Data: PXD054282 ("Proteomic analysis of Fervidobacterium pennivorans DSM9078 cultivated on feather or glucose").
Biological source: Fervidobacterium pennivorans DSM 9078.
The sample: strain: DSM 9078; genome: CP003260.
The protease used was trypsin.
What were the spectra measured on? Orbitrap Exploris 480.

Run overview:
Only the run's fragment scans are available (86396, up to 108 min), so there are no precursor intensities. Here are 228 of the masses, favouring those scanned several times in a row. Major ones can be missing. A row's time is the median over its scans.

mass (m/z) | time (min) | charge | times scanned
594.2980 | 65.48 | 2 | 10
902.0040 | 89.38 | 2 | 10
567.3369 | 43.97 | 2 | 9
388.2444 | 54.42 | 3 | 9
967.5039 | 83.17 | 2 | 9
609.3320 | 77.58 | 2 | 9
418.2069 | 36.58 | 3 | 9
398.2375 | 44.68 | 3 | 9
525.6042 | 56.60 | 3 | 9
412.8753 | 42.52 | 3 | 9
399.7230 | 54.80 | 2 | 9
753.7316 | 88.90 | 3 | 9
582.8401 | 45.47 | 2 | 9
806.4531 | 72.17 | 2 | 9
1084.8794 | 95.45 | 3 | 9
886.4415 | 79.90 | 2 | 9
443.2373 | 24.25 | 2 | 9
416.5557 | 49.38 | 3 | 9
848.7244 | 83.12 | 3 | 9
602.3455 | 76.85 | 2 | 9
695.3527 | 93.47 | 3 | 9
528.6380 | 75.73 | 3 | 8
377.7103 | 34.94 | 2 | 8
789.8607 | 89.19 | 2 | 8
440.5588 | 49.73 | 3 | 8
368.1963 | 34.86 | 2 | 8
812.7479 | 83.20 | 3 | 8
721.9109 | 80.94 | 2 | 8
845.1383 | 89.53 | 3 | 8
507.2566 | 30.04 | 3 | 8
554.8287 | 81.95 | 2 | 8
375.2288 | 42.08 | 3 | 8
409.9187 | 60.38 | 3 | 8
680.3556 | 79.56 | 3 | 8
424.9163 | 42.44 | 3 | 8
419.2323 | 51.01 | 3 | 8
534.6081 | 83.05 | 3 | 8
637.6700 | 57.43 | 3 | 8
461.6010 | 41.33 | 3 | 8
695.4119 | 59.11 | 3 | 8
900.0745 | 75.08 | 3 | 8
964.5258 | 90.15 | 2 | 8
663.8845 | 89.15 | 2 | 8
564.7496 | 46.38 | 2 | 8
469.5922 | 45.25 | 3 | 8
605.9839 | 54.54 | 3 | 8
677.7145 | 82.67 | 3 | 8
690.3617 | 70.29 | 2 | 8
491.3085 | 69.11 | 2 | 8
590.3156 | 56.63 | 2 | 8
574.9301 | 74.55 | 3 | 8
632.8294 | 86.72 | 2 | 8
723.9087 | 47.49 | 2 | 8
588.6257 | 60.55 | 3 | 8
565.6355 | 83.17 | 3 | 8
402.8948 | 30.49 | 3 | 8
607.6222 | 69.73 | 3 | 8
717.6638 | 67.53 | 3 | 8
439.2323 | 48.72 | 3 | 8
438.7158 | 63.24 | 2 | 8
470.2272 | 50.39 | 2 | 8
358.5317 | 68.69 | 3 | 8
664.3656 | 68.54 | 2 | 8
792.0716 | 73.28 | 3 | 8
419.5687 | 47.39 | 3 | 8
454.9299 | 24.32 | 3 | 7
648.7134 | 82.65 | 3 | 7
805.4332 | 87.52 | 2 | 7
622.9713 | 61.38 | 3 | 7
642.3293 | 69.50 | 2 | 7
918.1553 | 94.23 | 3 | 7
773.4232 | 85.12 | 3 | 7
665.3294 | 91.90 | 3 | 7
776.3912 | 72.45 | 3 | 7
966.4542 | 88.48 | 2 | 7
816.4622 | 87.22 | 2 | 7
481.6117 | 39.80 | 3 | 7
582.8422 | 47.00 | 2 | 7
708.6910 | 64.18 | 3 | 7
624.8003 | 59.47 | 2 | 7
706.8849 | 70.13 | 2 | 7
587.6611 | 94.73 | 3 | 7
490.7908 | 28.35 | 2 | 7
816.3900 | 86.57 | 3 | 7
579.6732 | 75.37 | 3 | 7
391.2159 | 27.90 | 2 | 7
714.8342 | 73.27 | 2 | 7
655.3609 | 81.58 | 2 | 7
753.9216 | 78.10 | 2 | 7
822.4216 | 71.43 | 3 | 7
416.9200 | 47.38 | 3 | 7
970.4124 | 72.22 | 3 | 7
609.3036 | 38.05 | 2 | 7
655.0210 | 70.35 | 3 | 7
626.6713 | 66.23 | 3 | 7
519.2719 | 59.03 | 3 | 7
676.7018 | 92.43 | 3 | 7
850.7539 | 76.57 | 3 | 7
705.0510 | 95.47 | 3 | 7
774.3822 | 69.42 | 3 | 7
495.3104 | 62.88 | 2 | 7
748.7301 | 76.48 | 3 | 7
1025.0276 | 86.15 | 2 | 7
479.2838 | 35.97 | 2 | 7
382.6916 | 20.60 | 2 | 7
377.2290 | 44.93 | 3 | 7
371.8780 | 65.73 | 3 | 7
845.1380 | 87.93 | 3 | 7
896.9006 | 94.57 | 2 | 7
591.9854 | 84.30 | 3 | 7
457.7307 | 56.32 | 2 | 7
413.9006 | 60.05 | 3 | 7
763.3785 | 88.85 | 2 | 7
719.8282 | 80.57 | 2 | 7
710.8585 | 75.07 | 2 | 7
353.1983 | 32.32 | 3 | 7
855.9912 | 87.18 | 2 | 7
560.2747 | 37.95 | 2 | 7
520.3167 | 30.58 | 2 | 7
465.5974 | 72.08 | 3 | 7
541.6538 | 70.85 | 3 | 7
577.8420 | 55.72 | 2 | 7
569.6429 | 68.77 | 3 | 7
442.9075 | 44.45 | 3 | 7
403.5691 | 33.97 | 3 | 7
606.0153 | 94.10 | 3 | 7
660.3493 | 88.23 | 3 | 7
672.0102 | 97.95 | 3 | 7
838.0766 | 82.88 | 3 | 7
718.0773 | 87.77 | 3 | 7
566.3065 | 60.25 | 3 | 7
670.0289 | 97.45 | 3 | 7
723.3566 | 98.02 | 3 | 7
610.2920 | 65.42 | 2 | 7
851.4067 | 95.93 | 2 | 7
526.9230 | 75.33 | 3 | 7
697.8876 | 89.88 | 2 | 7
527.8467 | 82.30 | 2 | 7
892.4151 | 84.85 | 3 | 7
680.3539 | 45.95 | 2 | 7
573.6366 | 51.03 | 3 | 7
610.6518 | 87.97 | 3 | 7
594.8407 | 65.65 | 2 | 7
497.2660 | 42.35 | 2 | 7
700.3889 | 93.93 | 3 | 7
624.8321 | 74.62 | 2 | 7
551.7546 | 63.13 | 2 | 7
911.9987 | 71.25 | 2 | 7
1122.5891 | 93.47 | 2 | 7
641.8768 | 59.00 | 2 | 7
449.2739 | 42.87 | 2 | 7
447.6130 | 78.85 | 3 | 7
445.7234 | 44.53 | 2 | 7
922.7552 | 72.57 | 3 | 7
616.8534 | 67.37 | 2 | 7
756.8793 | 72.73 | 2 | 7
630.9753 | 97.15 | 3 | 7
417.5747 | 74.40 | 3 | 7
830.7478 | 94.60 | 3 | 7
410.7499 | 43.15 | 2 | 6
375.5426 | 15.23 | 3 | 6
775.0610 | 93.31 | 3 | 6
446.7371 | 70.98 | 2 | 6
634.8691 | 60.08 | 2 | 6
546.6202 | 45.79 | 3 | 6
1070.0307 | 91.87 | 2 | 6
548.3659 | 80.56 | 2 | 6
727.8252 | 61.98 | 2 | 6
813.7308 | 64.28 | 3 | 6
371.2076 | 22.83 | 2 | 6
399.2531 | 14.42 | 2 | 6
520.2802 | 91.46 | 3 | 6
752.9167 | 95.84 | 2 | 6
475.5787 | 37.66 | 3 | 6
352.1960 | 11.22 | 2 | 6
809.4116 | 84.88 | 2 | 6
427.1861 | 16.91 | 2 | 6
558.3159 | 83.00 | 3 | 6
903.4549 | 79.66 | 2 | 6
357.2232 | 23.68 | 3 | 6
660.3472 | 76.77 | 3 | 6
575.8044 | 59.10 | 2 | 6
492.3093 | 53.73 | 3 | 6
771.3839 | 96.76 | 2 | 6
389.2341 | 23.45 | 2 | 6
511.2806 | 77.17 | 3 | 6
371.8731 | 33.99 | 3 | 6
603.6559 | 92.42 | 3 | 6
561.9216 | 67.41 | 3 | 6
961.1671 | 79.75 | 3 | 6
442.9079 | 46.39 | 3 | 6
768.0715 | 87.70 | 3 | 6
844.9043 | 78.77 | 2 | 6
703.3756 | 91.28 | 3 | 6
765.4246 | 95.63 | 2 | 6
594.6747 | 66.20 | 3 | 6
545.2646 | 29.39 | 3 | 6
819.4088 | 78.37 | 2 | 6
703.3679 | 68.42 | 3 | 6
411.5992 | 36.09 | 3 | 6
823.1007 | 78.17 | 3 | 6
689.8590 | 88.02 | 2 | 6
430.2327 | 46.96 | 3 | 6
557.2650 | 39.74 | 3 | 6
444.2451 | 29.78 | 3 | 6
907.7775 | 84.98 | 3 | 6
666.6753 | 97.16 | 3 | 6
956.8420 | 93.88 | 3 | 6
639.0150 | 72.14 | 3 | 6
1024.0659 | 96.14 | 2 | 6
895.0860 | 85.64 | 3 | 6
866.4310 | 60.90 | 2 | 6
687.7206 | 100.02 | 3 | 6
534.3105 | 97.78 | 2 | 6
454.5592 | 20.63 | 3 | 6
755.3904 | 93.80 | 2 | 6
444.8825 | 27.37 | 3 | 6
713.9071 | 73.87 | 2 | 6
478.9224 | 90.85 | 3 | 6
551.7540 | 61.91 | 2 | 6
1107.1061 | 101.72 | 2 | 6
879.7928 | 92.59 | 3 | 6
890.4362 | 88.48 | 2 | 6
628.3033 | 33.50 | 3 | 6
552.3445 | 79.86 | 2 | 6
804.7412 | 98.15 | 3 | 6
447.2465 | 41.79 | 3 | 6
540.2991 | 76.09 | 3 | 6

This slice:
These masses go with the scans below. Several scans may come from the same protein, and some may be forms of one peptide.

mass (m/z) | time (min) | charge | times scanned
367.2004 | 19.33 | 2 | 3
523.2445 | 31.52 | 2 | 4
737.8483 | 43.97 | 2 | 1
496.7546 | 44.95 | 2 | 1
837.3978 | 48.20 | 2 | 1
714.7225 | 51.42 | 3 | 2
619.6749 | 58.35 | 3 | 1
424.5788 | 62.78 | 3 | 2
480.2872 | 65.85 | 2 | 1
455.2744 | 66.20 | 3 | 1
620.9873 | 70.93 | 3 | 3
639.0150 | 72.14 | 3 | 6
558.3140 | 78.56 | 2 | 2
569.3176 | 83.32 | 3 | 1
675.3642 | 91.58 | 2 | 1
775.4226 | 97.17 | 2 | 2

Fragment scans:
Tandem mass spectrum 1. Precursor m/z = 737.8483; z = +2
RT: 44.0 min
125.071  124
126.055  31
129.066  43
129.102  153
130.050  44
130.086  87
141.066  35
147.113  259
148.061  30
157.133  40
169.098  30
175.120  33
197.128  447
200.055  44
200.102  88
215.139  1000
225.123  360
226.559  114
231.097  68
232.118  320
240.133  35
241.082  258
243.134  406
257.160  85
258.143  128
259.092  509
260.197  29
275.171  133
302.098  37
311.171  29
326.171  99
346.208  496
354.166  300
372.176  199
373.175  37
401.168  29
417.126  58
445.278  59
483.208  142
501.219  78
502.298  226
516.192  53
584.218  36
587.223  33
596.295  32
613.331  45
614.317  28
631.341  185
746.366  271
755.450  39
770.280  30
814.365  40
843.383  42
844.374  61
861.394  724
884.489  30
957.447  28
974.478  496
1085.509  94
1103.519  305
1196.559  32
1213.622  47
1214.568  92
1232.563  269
Suggested sequence: ELEELDDEGVAQK
Chance of being right: 0.99
Also possible: -
Fragment annotation:
129.102: y1-H2O
130.086: y1-NH3
147.113: y1
200.102: int. AQ
215.139: a2
225.123: b2-H2O
231.097: int. EE-CO
241.082: int. EE-H2O
243.134: b2
257.160: y2-H2O
258.143: y2-NH3
259.092: int. EE
275.171: y2
302.098: int. DEG
346.208: y3
354.166: b3-H2O
372.176: b3
401.168: int. DEGV
417.126: int. DDEG
445.278: y4
483.208: b4-H2O
501.219: b4
502.298: y5
596.295: b5-H2O
613.331: y6-H2O
614.317: y6-NH3
631.341: y6
746.366: y7
843.383: y8-H2O
844.374: y8-NH3
861.394: y8
957.447: y9-NH3
974.478: y9
1085.509: y10-H2O
1103.519: y10
1232.563: y11

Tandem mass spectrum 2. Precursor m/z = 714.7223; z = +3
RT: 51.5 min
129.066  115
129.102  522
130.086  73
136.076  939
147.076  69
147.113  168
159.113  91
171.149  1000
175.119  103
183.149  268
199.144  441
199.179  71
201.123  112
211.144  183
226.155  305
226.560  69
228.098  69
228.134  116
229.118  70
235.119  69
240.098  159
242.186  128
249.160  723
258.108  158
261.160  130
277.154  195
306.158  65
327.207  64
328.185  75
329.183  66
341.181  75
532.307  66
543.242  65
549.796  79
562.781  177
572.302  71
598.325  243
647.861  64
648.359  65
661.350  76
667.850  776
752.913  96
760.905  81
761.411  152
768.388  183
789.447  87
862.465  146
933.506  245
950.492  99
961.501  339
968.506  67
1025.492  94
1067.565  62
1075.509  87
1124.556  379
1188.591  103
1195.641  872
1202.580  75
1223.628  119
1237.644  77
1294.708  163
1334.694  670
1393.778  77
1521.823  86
Suggested sequence: YLGSTVQVVPHVTSEIKER
Chance of being right: 0.99
Also possible: -
Fragment annotation:
136.076: Y immonium
175.119: y1
249.160: a2
277.154: b2
329.183: y5-NH3(2+)
549.796: y9(2+)
598.325: y10(2+)
647.861: y11(2+)
648.359: y11(2+) 13C
752.913: y13-NH3(2+)
761.411: y6
862.465: y7
933.506: y17(2+)
1195.641: y10
1294.708: y11
1393.778: y12
1521.823: y13

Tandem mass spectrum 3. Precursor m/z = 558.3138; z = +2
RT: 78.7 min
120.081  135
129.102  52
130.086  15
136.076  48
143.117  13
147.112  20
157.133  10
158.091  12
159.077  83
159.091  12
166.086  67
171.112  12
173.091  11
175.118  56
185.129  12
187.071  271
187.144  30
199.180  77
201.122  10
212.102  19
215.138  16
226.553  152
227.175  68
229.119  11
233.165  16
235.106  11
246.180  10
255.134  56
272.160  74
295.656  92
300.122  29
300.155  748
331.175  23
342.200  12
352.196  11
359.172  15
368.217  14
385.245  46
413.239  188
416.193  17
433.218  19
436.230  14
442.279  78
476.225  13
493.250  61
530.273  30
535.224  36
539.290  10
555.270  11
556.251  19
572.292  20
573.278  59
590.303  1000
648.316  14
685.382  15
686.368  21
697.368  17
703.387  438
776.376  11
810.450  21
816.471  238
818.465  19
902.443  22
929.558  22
Suggested sequence: DALIIPGGFGR
Chance of being right: 0.99
Also possible: -
Fragment annotation:
120.081: F immonium
157.133: int. AL-CO
158.091: y1-NH3
159.077: a2
175.118: y1
185.129: int. AL
187.071: b2
199.180: int. LI-CO
212.102: int. PGG
227.175: int. LI
272.160: a3
295.656: y6(2+)
300.155: b3
352.196: y7(2+)
359.172: int. PGGF
385.245: a4
413.239: b4
416.193: int. PGGFG
436.230: y4
476.225: y5-NH3
493.250: y5
573.278: y6-NH3
590.303: y6
703.387: y7
816.471: y8
929.558: y9

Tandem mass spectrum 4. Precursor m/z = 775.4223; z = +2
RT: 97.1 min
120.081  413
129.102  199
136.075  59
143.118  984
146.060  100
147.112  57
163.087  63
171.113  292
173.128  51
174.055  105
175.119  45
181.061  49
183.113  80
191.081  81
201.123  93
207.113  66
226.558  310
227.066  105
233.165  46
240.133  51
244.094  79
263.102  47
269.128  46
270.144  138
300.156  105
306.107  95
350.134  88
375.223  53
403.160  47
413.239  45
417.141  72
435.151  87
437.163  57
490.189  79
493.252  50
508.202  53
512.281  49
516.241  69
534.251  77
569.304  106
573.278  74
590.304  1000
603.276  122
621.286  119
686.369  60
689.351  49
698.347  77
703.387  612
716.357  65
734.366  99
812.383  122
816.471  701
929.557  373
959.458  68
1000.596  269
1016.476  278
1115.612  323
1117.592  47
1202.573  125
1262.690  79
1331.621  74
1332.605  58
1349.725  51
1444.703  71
Compared with scan 3, this peptide measures about 434.22 Da heavier. Recurring here: that scan's y1, y5, y6, y7, y8 and y9. Shifted by that mass: that scan's b2 to 621.286 (b6 here), b3 to 734.366 (b7 here).
Suggested sequence: LSSFDALIIPGGFGR
Chance of being right: 0.99
Also possible: -
Fragment annotation:
120.081: F immonium
173.128: a2
175.119: y1
183.113: b2-H2O
201.123: b2
263.102: int. FD
270.144: b3-H2O
300.156: int. DAL
350.134: int. SFD
413.239: int. DALI
437.163: int. SSFD
493.252: y5
573.278: y6-NH3
590.304: y6
603.276: b6-H2O
621.286: b6
686.369: y7-NH3
703.387: y7
716.357: b7-H2O
734.366: b7
816.471: y8
929.557: y9
1000.596: y10
1115.612: y11
1262.690: y12
1349.725: y13

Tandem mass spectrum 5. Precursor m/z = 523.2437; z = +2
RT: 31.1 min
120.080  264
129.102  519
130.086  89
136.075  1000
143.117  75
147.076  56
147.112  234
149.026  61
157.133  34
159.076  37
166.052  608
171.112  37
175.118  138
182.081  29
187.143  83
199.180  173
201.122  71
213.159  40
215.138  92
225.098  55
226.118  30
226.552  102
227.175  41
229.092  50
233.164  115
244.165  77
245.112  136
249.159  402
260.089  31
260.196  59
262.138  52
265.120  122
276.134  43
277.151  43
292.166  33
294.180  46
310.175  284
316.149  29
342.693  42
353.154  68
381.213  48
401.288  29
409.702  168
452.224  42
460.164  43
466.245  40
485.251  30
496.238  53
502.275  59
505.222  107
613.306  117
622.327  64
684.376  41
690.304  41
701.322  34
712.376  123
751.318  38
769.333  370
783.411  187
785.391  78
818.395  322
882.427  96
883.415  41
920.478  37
Suggested sequence: YLGTDDAYK
Chance of being right: 0.99
Also possible: -
Fragment annotation:
129.102: y1-H2O
130.086: y1-NH3
136.075: Y immonium
147.112: y1
249.159: a2
277.151: b2
292.166: y2-H2O
310.175: y2
381.213: y3
496.238: y4
751.318: y7-H2O
769.333: y7

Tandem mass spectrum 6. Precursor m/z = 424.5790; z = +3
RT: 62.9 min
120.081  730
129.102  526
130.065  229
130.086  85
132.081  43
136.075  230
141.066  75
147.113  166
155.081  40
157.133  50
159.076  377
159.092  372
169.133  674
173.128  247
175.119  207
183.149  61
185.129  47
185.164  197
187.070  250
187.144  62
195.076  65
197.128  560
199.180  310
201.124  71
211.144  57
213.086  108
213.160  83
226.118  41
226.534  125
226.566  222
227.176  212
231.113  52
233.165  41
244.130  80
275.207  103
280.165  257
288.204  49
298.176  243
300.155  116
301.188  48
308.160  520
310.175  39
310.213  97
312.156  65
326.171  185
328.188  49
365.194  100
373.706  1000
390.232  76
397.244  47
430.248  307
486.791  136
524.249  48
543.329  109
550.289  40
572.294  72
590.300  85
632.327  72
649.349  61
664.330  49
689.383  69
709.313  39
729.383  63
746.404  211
Relative to scan 3, this peptide measures about 156.10 Da heavier. Recurring here: that scan's b2, b3 and y1. Shifted by that mass, divided by the ion's charge: that scan's y5 to 649.349 (y6 here), y6 to 746.404 (y7 here), y6(2+) to 373.706 (y7(2+) here), y7(2+) to 430.248 (y8(2+) here).
Suggested sequence: DALIIPGGFGRR
Chance of being right: 0.99
Also possible: -
Fragment annotation:
120.081: F immonium
159.076: a2
175.119: y1
187.070: b2
300.155: b3
365.194: y7-NH3(2+)
373.706: y7(2+)
430.248: y8(2+)
486.791: y9(2+)
543.329: y10(2+)
572.294: int. PGGFGR
632.327: y6-NH3
649.349: y6
729.383: y7-NH3
746.404: y7

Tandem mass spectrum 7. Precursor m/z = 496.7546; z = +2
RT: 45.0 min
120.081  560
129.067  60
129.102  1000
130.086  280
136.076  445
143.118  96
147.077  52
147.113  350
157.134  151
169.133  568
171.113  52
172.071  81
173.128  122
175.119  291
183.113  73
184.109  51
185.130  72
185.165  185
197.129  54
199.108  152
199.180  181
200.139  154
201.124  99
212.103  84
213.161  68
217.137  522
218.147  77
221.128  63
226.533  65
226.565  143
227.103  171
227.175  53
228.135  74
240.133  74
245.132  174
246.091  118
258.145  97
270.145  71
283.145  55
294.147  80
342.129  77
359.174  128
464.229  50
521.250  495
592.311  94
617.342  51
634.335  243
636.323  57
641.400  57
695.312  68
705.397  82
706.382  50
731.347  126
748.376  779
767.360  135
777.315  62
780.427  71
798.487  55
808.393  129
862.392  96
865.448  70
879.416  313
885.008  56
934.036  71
Suggested sequence: IMNLGGTMR
Chance of being right: 0.99
Also possible: -
Fragment annotation:
175.119: y1
217.137: a2
228.135: int. LGG
245.132: b2
359.174: b3
464.229: y4
521.250: y5
634.335: y6
731.347: y7-NH3
748.376: y7
862.392: y8-NH3
879.416: y8

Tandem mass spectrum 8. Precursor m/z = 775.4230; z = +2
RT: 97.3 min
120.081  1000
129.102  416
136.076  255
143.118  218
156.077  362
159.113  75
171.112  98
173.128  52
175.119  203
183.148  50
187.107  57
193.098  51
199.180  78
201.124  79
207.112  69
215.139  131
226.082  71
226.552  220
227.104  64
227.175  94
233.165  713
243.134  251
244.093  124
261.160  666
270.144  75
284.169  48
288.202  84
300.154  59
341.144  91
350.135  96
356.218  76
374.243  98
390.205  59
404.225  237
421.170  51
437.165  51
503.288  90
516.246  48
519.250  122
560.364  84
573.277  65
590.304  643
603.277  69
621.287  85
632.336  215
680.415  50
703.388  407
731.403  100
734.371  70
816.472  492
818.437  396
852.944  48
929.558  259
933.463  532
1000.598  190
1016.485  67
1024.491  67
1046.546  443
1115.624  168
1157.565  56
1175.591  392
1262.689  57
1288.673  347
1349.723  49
The same precursor as scan 4 and at about the same time. Shared peaks include that scan's y6, y7, y8, y9, y10, y11, y12 and y13.
Suggested sequence: LSSFDALIIPGGFGR
Chance of being right: 0.99
Also possible: -
Fragment annotation:
120.081: F immonium
173.128: a2
175.119: y1
201.124: b2
270.144: b3-H2O
300.154: int. DAL
350.135: int. SFD
421.170: int. SFDA
437.165: int. SSFD
573.277: y6-NH3
590.304: y6
603.277: b6-H2O
621.287: b6
703.388: y7
734.371: b7
816.472: y8
929.558: y9
1000.598: y10
1115.624: y11
1262.689: y12
1349.723: y13
Further peaks fit a co-eluting peptide: FLLELDSVLDTQR (2+), giving b2 261.160, b3 374.243, y3 404.225, b4 503.288, y4 519.250, y5 632.336, y6 731.403, y7 818.437, y8 933.463, y9 1046.546, y10 1175.591, y11 1288.673

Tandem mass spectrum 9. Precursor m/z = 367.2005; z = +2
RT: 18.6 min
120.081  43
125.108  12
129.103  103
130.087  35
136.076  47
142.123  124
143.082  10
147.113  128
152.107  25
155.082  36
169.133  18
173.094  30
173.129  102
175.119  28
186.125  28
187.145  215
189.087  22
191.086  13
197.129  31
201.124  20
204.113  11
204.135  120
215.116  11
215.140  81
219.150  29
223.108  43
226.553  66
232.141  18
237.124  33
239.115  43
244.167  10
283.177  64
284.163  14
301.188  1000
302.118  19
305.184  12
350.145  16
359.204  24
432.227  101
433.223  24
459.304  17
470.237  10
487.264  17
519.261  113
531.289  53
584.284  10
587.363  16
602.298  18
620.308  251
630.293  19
Suggested sequence: ITSMPGK
Chance of being right: 0.98
Also possible: -
Fragment annotation:
129.103: y1-H2O
130.087: y1-NH3
147.113: y1
155.082: int. PG
186.125: y2-H2O
187.145: a2
189.087: int. TS
197.129: b2-H2O
204.135: y2
215.140: b2
283.177: y3-H2O
284.163: b3-H2O
301.188: y3
432.227: y4
519.261: y5
602.298: y6-H2O
620.308: y6

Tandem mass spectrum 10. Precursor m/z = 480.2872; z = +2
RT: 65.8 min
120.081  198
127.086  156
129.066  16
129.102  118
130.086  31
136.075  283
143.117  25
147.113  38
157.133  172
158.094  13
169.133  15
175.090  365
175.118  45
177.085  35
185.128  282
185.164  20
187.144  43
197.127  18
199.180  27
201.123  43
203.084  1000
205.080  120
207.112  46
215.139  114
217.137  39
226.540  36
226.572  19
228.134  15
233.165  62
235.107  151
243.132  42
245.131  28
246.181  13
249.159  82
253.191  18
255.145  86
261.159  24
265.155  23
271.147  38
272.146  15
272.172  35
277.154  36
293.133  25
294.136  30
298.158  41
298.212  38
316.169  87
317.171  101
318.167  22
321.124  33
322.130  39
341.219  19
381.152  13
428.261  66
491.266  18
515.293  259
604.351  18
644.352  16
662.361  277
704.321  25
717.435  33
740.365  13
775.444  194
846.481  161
Suggested sequence: IALFSGVPR
Chance of being right: 0.99
Also possible: -
Fragment annotation:
120.081: F immonium
157.133: a2
158.094: y1-NH3
175.118: y1
185.128: b2
255.145: y2-NH3
272.172: y2
298.212: b3
428.261: y4
515.293: y5
644.352: y6-H2O
662.361: y6
775.444: y7
846.481: y8

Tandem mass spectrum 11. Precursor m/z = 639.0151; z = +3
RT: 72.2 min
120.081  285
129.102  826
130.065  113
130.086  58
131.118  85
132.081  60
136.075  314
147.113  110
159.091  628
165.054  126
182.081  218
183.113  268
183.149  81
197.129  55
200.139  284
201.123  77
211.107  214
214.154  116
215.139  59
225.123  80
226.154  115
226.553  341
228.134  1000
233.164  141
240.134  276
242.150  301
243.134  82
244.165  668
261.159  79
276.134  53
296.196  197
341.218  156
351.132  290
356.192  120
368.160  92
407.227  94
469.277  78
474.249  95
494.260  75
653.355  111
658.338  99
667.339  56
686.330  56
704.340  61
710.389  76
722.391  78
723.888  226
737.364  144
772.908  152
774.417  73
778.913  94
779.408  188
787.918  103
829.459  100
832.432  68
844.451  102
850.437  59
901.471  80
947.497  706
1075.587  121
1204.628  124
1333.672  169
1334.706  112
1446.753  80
Suggested sequence: LNIQIEEKPLGWSYPK
Chance of being right: 0.99
Also possible: -
Fragment annotation:
129.102: y1-H2O
130.086: y1-NH3
136.075: Y immonium
147.113: y1
159.091: W immonium
200.139: a2
211.107: b2-NH3
214.154: int. IQ-CO
215.139: int. IE-CO
225.123: int. IE-H2O
226.154: y2-H2O
228.134: b2
242.150: int. IQ
243.134: int. IE
244.165: y2
341.218: b3
356.192: int. NIQ
407.227: y3
469.277: b4
474.249: y8(2+)
494.260: y4
658.338: y11-H2O(2+)
667.339: y11(2+)
704.340: int. PLGWSY
723.888: y12(2+)
737.364: y6
778.913: y13-H2O(2+)
779.408: y13-NH3(2+)
787.918: y13(2+)
832.432: y7-H2O
844.451: y14(2+)
850.437: y7
901.471: y15(2+)
947.497: y8
1075.587: y9
1204.628: y10
1333.672: y11
1446.753: y12

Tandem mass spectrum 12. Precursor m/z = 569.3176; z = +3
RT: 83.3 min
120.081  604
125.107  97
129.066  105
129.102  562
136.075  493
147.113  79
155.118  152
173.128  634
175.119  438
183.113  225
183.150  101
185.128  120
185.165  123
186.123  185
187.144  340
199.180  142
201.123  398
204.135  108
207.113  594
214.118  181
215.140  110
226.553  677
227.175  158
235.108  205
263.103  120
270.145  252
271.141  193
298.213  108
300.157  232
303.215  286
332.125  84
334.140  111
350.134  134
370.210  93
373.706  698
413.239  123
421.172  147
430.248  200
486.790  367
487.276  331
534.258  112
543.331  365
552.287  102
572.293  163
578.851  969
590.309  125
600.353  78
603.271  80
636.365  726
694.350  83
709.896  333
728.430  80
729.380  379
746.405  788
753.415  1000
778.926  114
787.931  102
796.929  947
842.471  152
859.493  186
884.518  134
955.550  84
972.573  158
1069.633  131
Against scan 8, the neutral mass is about 156.10 Da heavier. Shared peaks include scan 8's b2 and y1. Moved by the same mass: that scan's y6 to 746.405 (y7 here), y7 to 859.493 (y8 here), y8 to 972.573 (y9 here).
Suggested sequence: LSSFDALIIPGGFGRR
Chance of being right: 0.99
Also possible: -
Fragment annotation:
120.081: F immonium
173.128: a2
175.119: y1
183.113: b2-H2O
185.128: int. AL
199.180: int. LI-CO
201.123: b2
207.113: int. SF-CO
227.175: int. LI
235.108: int. SF
263.103: int. FD
270.145: b3-H2O
298.213: int. ALI
300.157: int. DAL
332.125: int. SFD-H2O
334.140: int. FDA
350.134: int. SFD
373.706: y7(2+)
413.239: int. DALI
421.172: int. SFDA
430.248: y8(2+)
486.790: y9(2+)
543.331: y10(2+)
572.293: int. PGGFGR
578.851: y11(2+)
603.271: b6-H2O
636.365: y12(2+)
709.896: y13(2+)
729.380: y7-NH3
746.405: y7
753.415: y14(2+)
787.931: y15-H2O(2+)
796.929: y15(2+)
842.471: y8-NH3
859.493: y8
955.550: y9-NH3
972.573: y9

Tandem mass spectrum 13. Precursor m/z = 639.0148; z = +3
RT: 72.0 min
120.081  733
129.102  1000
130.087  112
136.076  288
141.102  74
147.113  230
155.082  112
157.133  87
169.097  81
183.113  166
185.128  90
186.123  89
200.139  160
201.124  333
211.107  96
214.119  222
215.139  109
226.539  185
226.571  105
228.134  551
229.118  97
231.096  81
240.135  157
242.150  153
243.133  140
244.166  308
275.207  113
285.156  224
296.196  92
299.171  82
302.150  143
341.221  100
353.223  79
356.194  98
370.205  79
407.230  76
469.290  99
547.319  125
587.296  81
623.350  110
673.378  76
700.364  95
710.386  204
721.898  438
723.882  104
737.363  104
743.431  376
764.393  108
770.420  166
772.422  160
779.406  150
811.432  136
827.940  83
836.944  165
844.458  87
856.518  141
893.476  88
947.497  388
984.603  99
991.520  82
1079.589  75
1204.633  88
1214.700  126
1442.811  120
Same precursor as scan 11 and at about the same time. The peaks in common include that scan's y1, y2, y3, y6, y8, y10, y12(2+) and y14(2+).
Suggested sequence: LNIQIEEKPLGWSYPK
Chance of being right: 0.99
Also possible: -
Fragment annotation:
129.102: y1-H2O
130.087: y1-NH3
136.076: Y immonium
147.113: y1
200.139: a2
211.107: b2-NH3
228.134: b2
244.166: y2
341.221: b3
356.194: int. NIQ
407.230: y3
723.882: y12(2+)
737.363: y6
779.406: y13-NH3(2+)
844.458: y14(2+)
947.497: y8
1204.633: y10

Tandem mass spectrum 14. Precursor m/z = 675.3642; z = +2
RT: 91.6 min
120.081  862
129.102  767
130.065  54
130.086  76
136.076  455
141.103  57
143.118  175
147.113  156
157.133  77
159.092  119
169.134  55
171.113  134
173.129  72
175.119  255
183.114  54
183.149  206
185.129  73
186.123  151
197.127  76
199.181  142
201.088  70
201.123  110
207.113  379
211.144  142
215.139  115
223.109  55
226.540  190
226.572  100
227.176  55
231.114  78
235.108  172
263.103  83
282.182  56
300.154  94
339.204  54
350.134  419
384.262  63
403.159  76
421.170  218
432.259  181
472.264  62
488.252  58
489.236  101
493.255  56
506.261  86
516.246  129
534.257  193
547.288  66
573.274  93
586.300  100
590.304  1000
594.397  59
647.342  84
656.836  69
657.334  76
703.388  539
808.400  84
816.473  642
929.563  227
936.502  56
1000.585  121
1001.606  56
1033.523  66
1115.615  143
Against scan 4, the neutral mass is about 200.12 Da lighter. Shared peaks include scan 4's y1, y5, y6, y7, y8, y9, y10 and y11. Moved by the same mass: scan 4's b6 to 421.170 (b4 here), b7 to 534.257 (b5 here).
Suggested sequence: SFDALIIPGGFGR
Chance of being right: 0.99
Also possible: -
Fragment annotation:
120.081: F immonium
157.133: int. AL-CO
175.119: y1
183.149: int. IP-CO
185.129: int. AL
199.181: int. LI-CO
207.113: a2
211.144: int. IP
227.176: int. LI
235.108: b2
263.103: int. FD
300.154: int. DAL
350.134: b3
403.159: b4-H2O
421.170: b4
493.255: y5
506.261: a5
516.246: b5-H2O
534.257: b5
573.274: y6-NH3
590.304: y6
647.342: b6
703.388: y7
816.473: y8
929.563: y9
1000.585: y10
1115.615: y11

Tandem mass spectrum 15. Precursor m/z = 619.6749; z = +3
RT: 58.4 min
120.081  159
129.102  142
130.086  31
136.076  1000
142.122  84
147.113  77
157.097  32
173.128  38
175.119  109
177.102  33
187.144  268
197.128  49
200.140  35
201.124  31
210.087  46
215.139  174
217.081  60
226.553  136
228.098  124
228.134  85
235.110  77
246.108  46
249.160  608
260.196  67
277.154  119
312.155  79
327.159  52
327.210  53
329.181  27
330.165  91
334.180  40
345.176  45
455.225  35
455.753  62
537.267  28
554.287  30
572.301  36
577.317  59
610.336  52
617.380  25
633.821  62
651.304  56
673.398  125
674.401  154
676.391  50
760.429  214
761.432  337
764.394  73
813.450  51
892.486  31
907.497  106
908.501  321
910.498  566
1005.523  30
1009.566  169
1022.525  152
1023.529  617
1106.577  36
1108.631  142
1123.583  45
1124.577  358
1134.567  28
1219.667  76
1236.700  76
Relative to scan 2, this peptide measures about 285.14 Da lighter. Shared peaks include scan 2's b2. Shifted by that mass, divided by the ion's charge: that scan's y7 to 577.317 (y5 here), y10 to 910.498 (y8 here), y10(2+) to 455.753 (y8(2+) here), y11 to 1009.566 (y9 here), y12 to 1108.631 (y10 here).
Suggested sequence: YLGSTVQVVPHVTSEIK
Chance of being right: 0.99
Also possible: -
Fragment annotation:
129.102: y1-H2O
130.086: y1-NH3
136.076: Y immonium
147.113: y1
228.098: int. GST-H2O
246.108: int. GST
249.160: a2
260.196: y2
277.154: b2
329.181: int. TVQ
334.180: b3
345.176: int. GSTV
455.753: y8(2+)
577.317: y5
610.336: y11-NH3(2+)
651.304: int. PHVTSE
676.391: y6
813.450: y7
892.486: y8-H2O
910.498: y8
1009.566: y9
1108.631: y10
1219.667: y11-NH3
1236.700: y11
Further peaks fit a co-eluting peptide: ITDFSGNTLIR (2+), giving y1 175.119, b2 215.139, b3 330.165, y6 673.398, y7 760.429, y8 907.497, y9 1022.525

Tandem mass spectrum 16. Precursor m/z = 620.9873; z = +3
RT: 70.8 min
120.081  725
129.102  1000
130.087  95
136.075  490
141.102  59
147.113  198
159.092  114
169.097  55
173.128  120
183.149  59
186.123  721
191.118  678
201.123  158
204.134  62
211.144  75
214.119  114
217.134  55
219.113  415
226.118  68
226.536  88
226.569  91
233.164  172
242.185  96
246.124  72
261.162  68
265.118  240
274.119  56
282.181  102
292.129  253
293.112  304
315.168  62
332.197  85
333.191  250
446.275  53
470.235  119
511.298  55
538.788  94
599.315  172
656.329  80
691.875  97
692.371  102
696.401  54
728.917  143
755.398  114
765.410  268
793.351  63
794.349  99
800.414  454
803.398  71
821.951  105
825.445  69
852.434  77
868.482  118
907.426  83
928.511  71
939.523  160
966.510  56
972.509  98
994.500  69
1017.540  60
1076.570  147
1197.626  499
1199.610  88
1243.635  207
Suggested sequence: AFIFGQPQFELLHEGK
Chance of being right: 0.90
Also possible: -
Fragment annotation:
120.081: F immonium
129.102: y1-H2O
130.087: y1-NH3
147.113: y1
186.123: y2-H2O
191.118: a2
204.134: y2
219.113: b2
315.168: y3-H2O
332.197: b3
470.235: y4
599.315: y10(2+)
696.401: y6
825.445: y7
972.509: y8
1197.626: y10

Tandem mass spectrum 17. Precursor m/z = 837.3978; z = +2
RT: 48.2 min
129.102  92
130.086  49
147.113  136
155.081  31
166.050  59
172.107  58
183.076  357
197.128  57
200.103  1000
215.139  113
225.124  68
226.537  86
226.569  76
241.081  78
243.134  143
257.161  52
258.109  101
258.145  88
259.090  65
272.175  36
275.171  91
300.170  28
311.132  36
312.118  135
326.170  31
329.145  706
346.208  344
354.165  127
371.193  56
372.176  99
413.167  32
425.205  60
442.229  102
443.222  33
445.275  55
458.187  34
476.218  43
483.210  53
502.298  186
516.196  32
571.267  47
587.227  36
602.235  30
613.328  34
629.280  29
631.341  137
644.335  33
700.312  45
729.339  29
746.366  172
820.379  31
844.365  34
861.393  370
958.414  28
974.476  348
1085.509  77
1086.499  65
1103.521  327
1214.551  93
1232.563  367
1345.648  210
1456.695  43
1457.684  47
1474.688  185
Relative to scan 1, the neutral mass is about 199.10 Da heavier. The peaks in common include that scan's y4, y5, y6, y7, y8, y9, y10 and y11. Shifted by that mass: that scan's b2 to 442.229 (b4 here), b3 to 571.267 (b5 here), b4 to 700.312 (b6 here).
Suggested sequence: AQELEELDDEGVAQK
Chance of being right: 0.99
Also possible: -
Fragment annotation:
129.102: y1-H2O
130.086: y1-NH3
147.113: y1
172.107: a2
183.076: b2-NH3
200.103: b2
215.139: int. EL-CO
225.124: int. EL-H2O
241.081: int. EE-H2O
243.134: int. EL
257.161: y2-H2O
258.109: int. QE
258.145: y2-NH3
259.090: int. EE
275.171: y2
311.132: b3-H2O
312.118: b3-NH3
329.145: b3
346.208: y3
354.165: int. ELE-H2O
371.193: int. QEL
372.176: int. ELE
425.205: b4-NH3
442.229: b4
445.275: y4
502.298: y5
571.267: b5
613.328: y6-H2O
631.341: y6
700.312: b6
729.339: y7-NH3
746.366: y7
844.365: y8-NH3
861.393: y8
974.476: y9
1085.509: y10-H2O
1086.499: y10-NH3
1103.521: y10
1214.551: y11-H2O
1232.563: y11
1345.648: y12
1474.688: y13

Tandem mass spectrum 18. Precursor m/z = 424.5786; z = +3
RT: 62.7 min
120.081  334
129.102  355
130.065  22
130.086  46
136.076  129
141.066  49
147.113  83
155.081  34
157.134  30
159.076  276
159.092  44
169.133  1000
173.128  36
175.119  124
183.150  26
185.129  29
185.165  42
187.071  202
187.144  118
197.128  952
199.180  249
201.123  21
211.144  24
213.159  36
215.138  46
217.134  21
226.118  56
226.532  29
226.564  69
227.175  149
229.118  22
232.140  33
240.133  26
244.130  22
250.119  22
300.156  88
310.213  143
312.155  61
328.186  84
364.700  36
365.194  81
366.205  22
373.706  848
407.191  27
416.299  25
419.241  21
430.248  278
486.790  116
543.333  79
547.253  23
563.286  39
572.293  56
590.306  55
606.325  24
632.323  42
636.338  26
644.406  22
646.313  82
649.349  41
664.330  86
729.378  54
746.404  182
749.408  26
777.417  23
The same precursor as scan 6 and at about the same time. The peaks in common include that scan's b3, y1, y6, y7, y7(2+), y8(2+), y9(2+) and y10(2+).
Suggested sequence: DALIIPGGFGRR
Chance of being right: 0.99
Also possible: -
Fragment annotation:
120.081: F immonium
159.076: a2
175.119: y1
187.071: b2
300.156: b3
365.194: y7-NH3(2+)
373.706: y7(2+)
430.248: y8(2+)
486.790: y9(2+)
543.333: y10(2+)
572.293: int. PGGFGR
632.323: y6-NH3
649.349: y6
729.378: y7-NH3
746.404: y7

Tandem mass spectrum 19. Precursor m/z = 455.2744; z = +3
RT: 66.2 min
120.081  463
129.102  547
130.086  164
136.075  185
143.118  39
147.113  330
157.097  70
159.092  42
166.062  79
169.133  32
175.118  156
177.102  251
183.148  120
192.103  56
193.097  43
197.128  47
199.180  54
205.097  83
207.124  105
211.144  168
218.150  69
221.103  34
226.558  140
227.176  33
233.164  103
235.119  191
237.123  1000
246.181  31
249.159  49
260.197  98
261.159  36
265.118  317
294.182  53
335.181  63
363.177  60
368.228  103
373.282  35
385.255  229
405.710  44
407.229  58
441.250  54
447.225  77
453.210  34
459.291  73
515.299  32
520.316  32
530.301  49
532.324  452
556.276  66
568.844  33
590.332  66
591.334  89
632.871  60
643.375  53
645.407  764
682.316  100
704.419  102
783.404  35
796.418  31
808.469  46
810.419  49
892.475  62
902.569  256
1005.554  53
Suggested sequence: VGAPHPLFTALIK
Chance of being right: 0.99
Also possible: -
Fragment annotation:
120.081: F immonium
129.102: a2
130.086: y1-NH3
147.113: y1
157.097: b2
260.197: y2
363.177: int. GAPH
373.282: y3
520.316: y9(2+)
568.844: y10(2+)
632.871: y12(2+)
902.569: y8
Further peaks fit a co-eluting peptide: TYIFPIR (2+), giving y1 175.118, b2 265.118, y3 385.255, y4 532.324, y5 645.407, y6 808.469

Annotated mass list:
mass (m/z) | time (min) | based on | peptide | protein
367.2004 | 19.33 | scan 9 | ITSMPGK | pyrG
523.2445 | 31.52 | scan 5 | YLGTDDAYK | pyrG
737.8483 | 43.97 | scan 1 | ELEELDDEGVAQK | pyrG
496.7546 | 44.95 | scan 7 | IMNLGGTMR | pyrG
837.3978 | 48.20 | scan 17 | AQELEELDDEGVAQK | pyrG
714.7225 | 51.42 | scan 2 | YLGSTVQVVPHVTSEIKER | pyrG
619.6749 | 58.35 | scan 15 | YLGSTVQVVPHVTSEIK | pyrG
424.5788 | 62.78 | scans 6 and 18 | DALIIPGGFGRR | pyrG
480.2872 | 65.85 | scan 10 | IALFSGVPR | pyrG
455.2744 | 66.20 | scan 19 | VGAPHPLFTALIK | pyrG
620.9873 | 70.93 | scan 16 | AFIFGQPQFELLHEGK | -
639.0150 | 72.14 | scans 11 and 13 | LNIQIEEKPLGWSYPK | pyrG
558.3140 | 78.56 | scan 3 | DALIIPGGFGR | pyrG
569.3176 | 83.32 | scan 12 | LSSFDALIIPGGFGRR | pyrG
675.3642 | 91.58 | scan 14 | SFDALIIPGGFGR | pyrG
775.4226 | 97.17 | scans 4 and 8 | LSSFDALIIPGGFGR | pyrG

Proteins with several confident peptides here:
- Scans 1, 2, 3, 4, 5, 6, 7, 8, 9, 10, 11, 12, 13, 14, 15, 17, 18 and 19: 15 peptides of CTP synthase (pyrG, H9UB52). These scans cover residues 108-133, 222-230, 262-277, 290-298, 317-347, 413-421 and 506-518 of its 525 residues.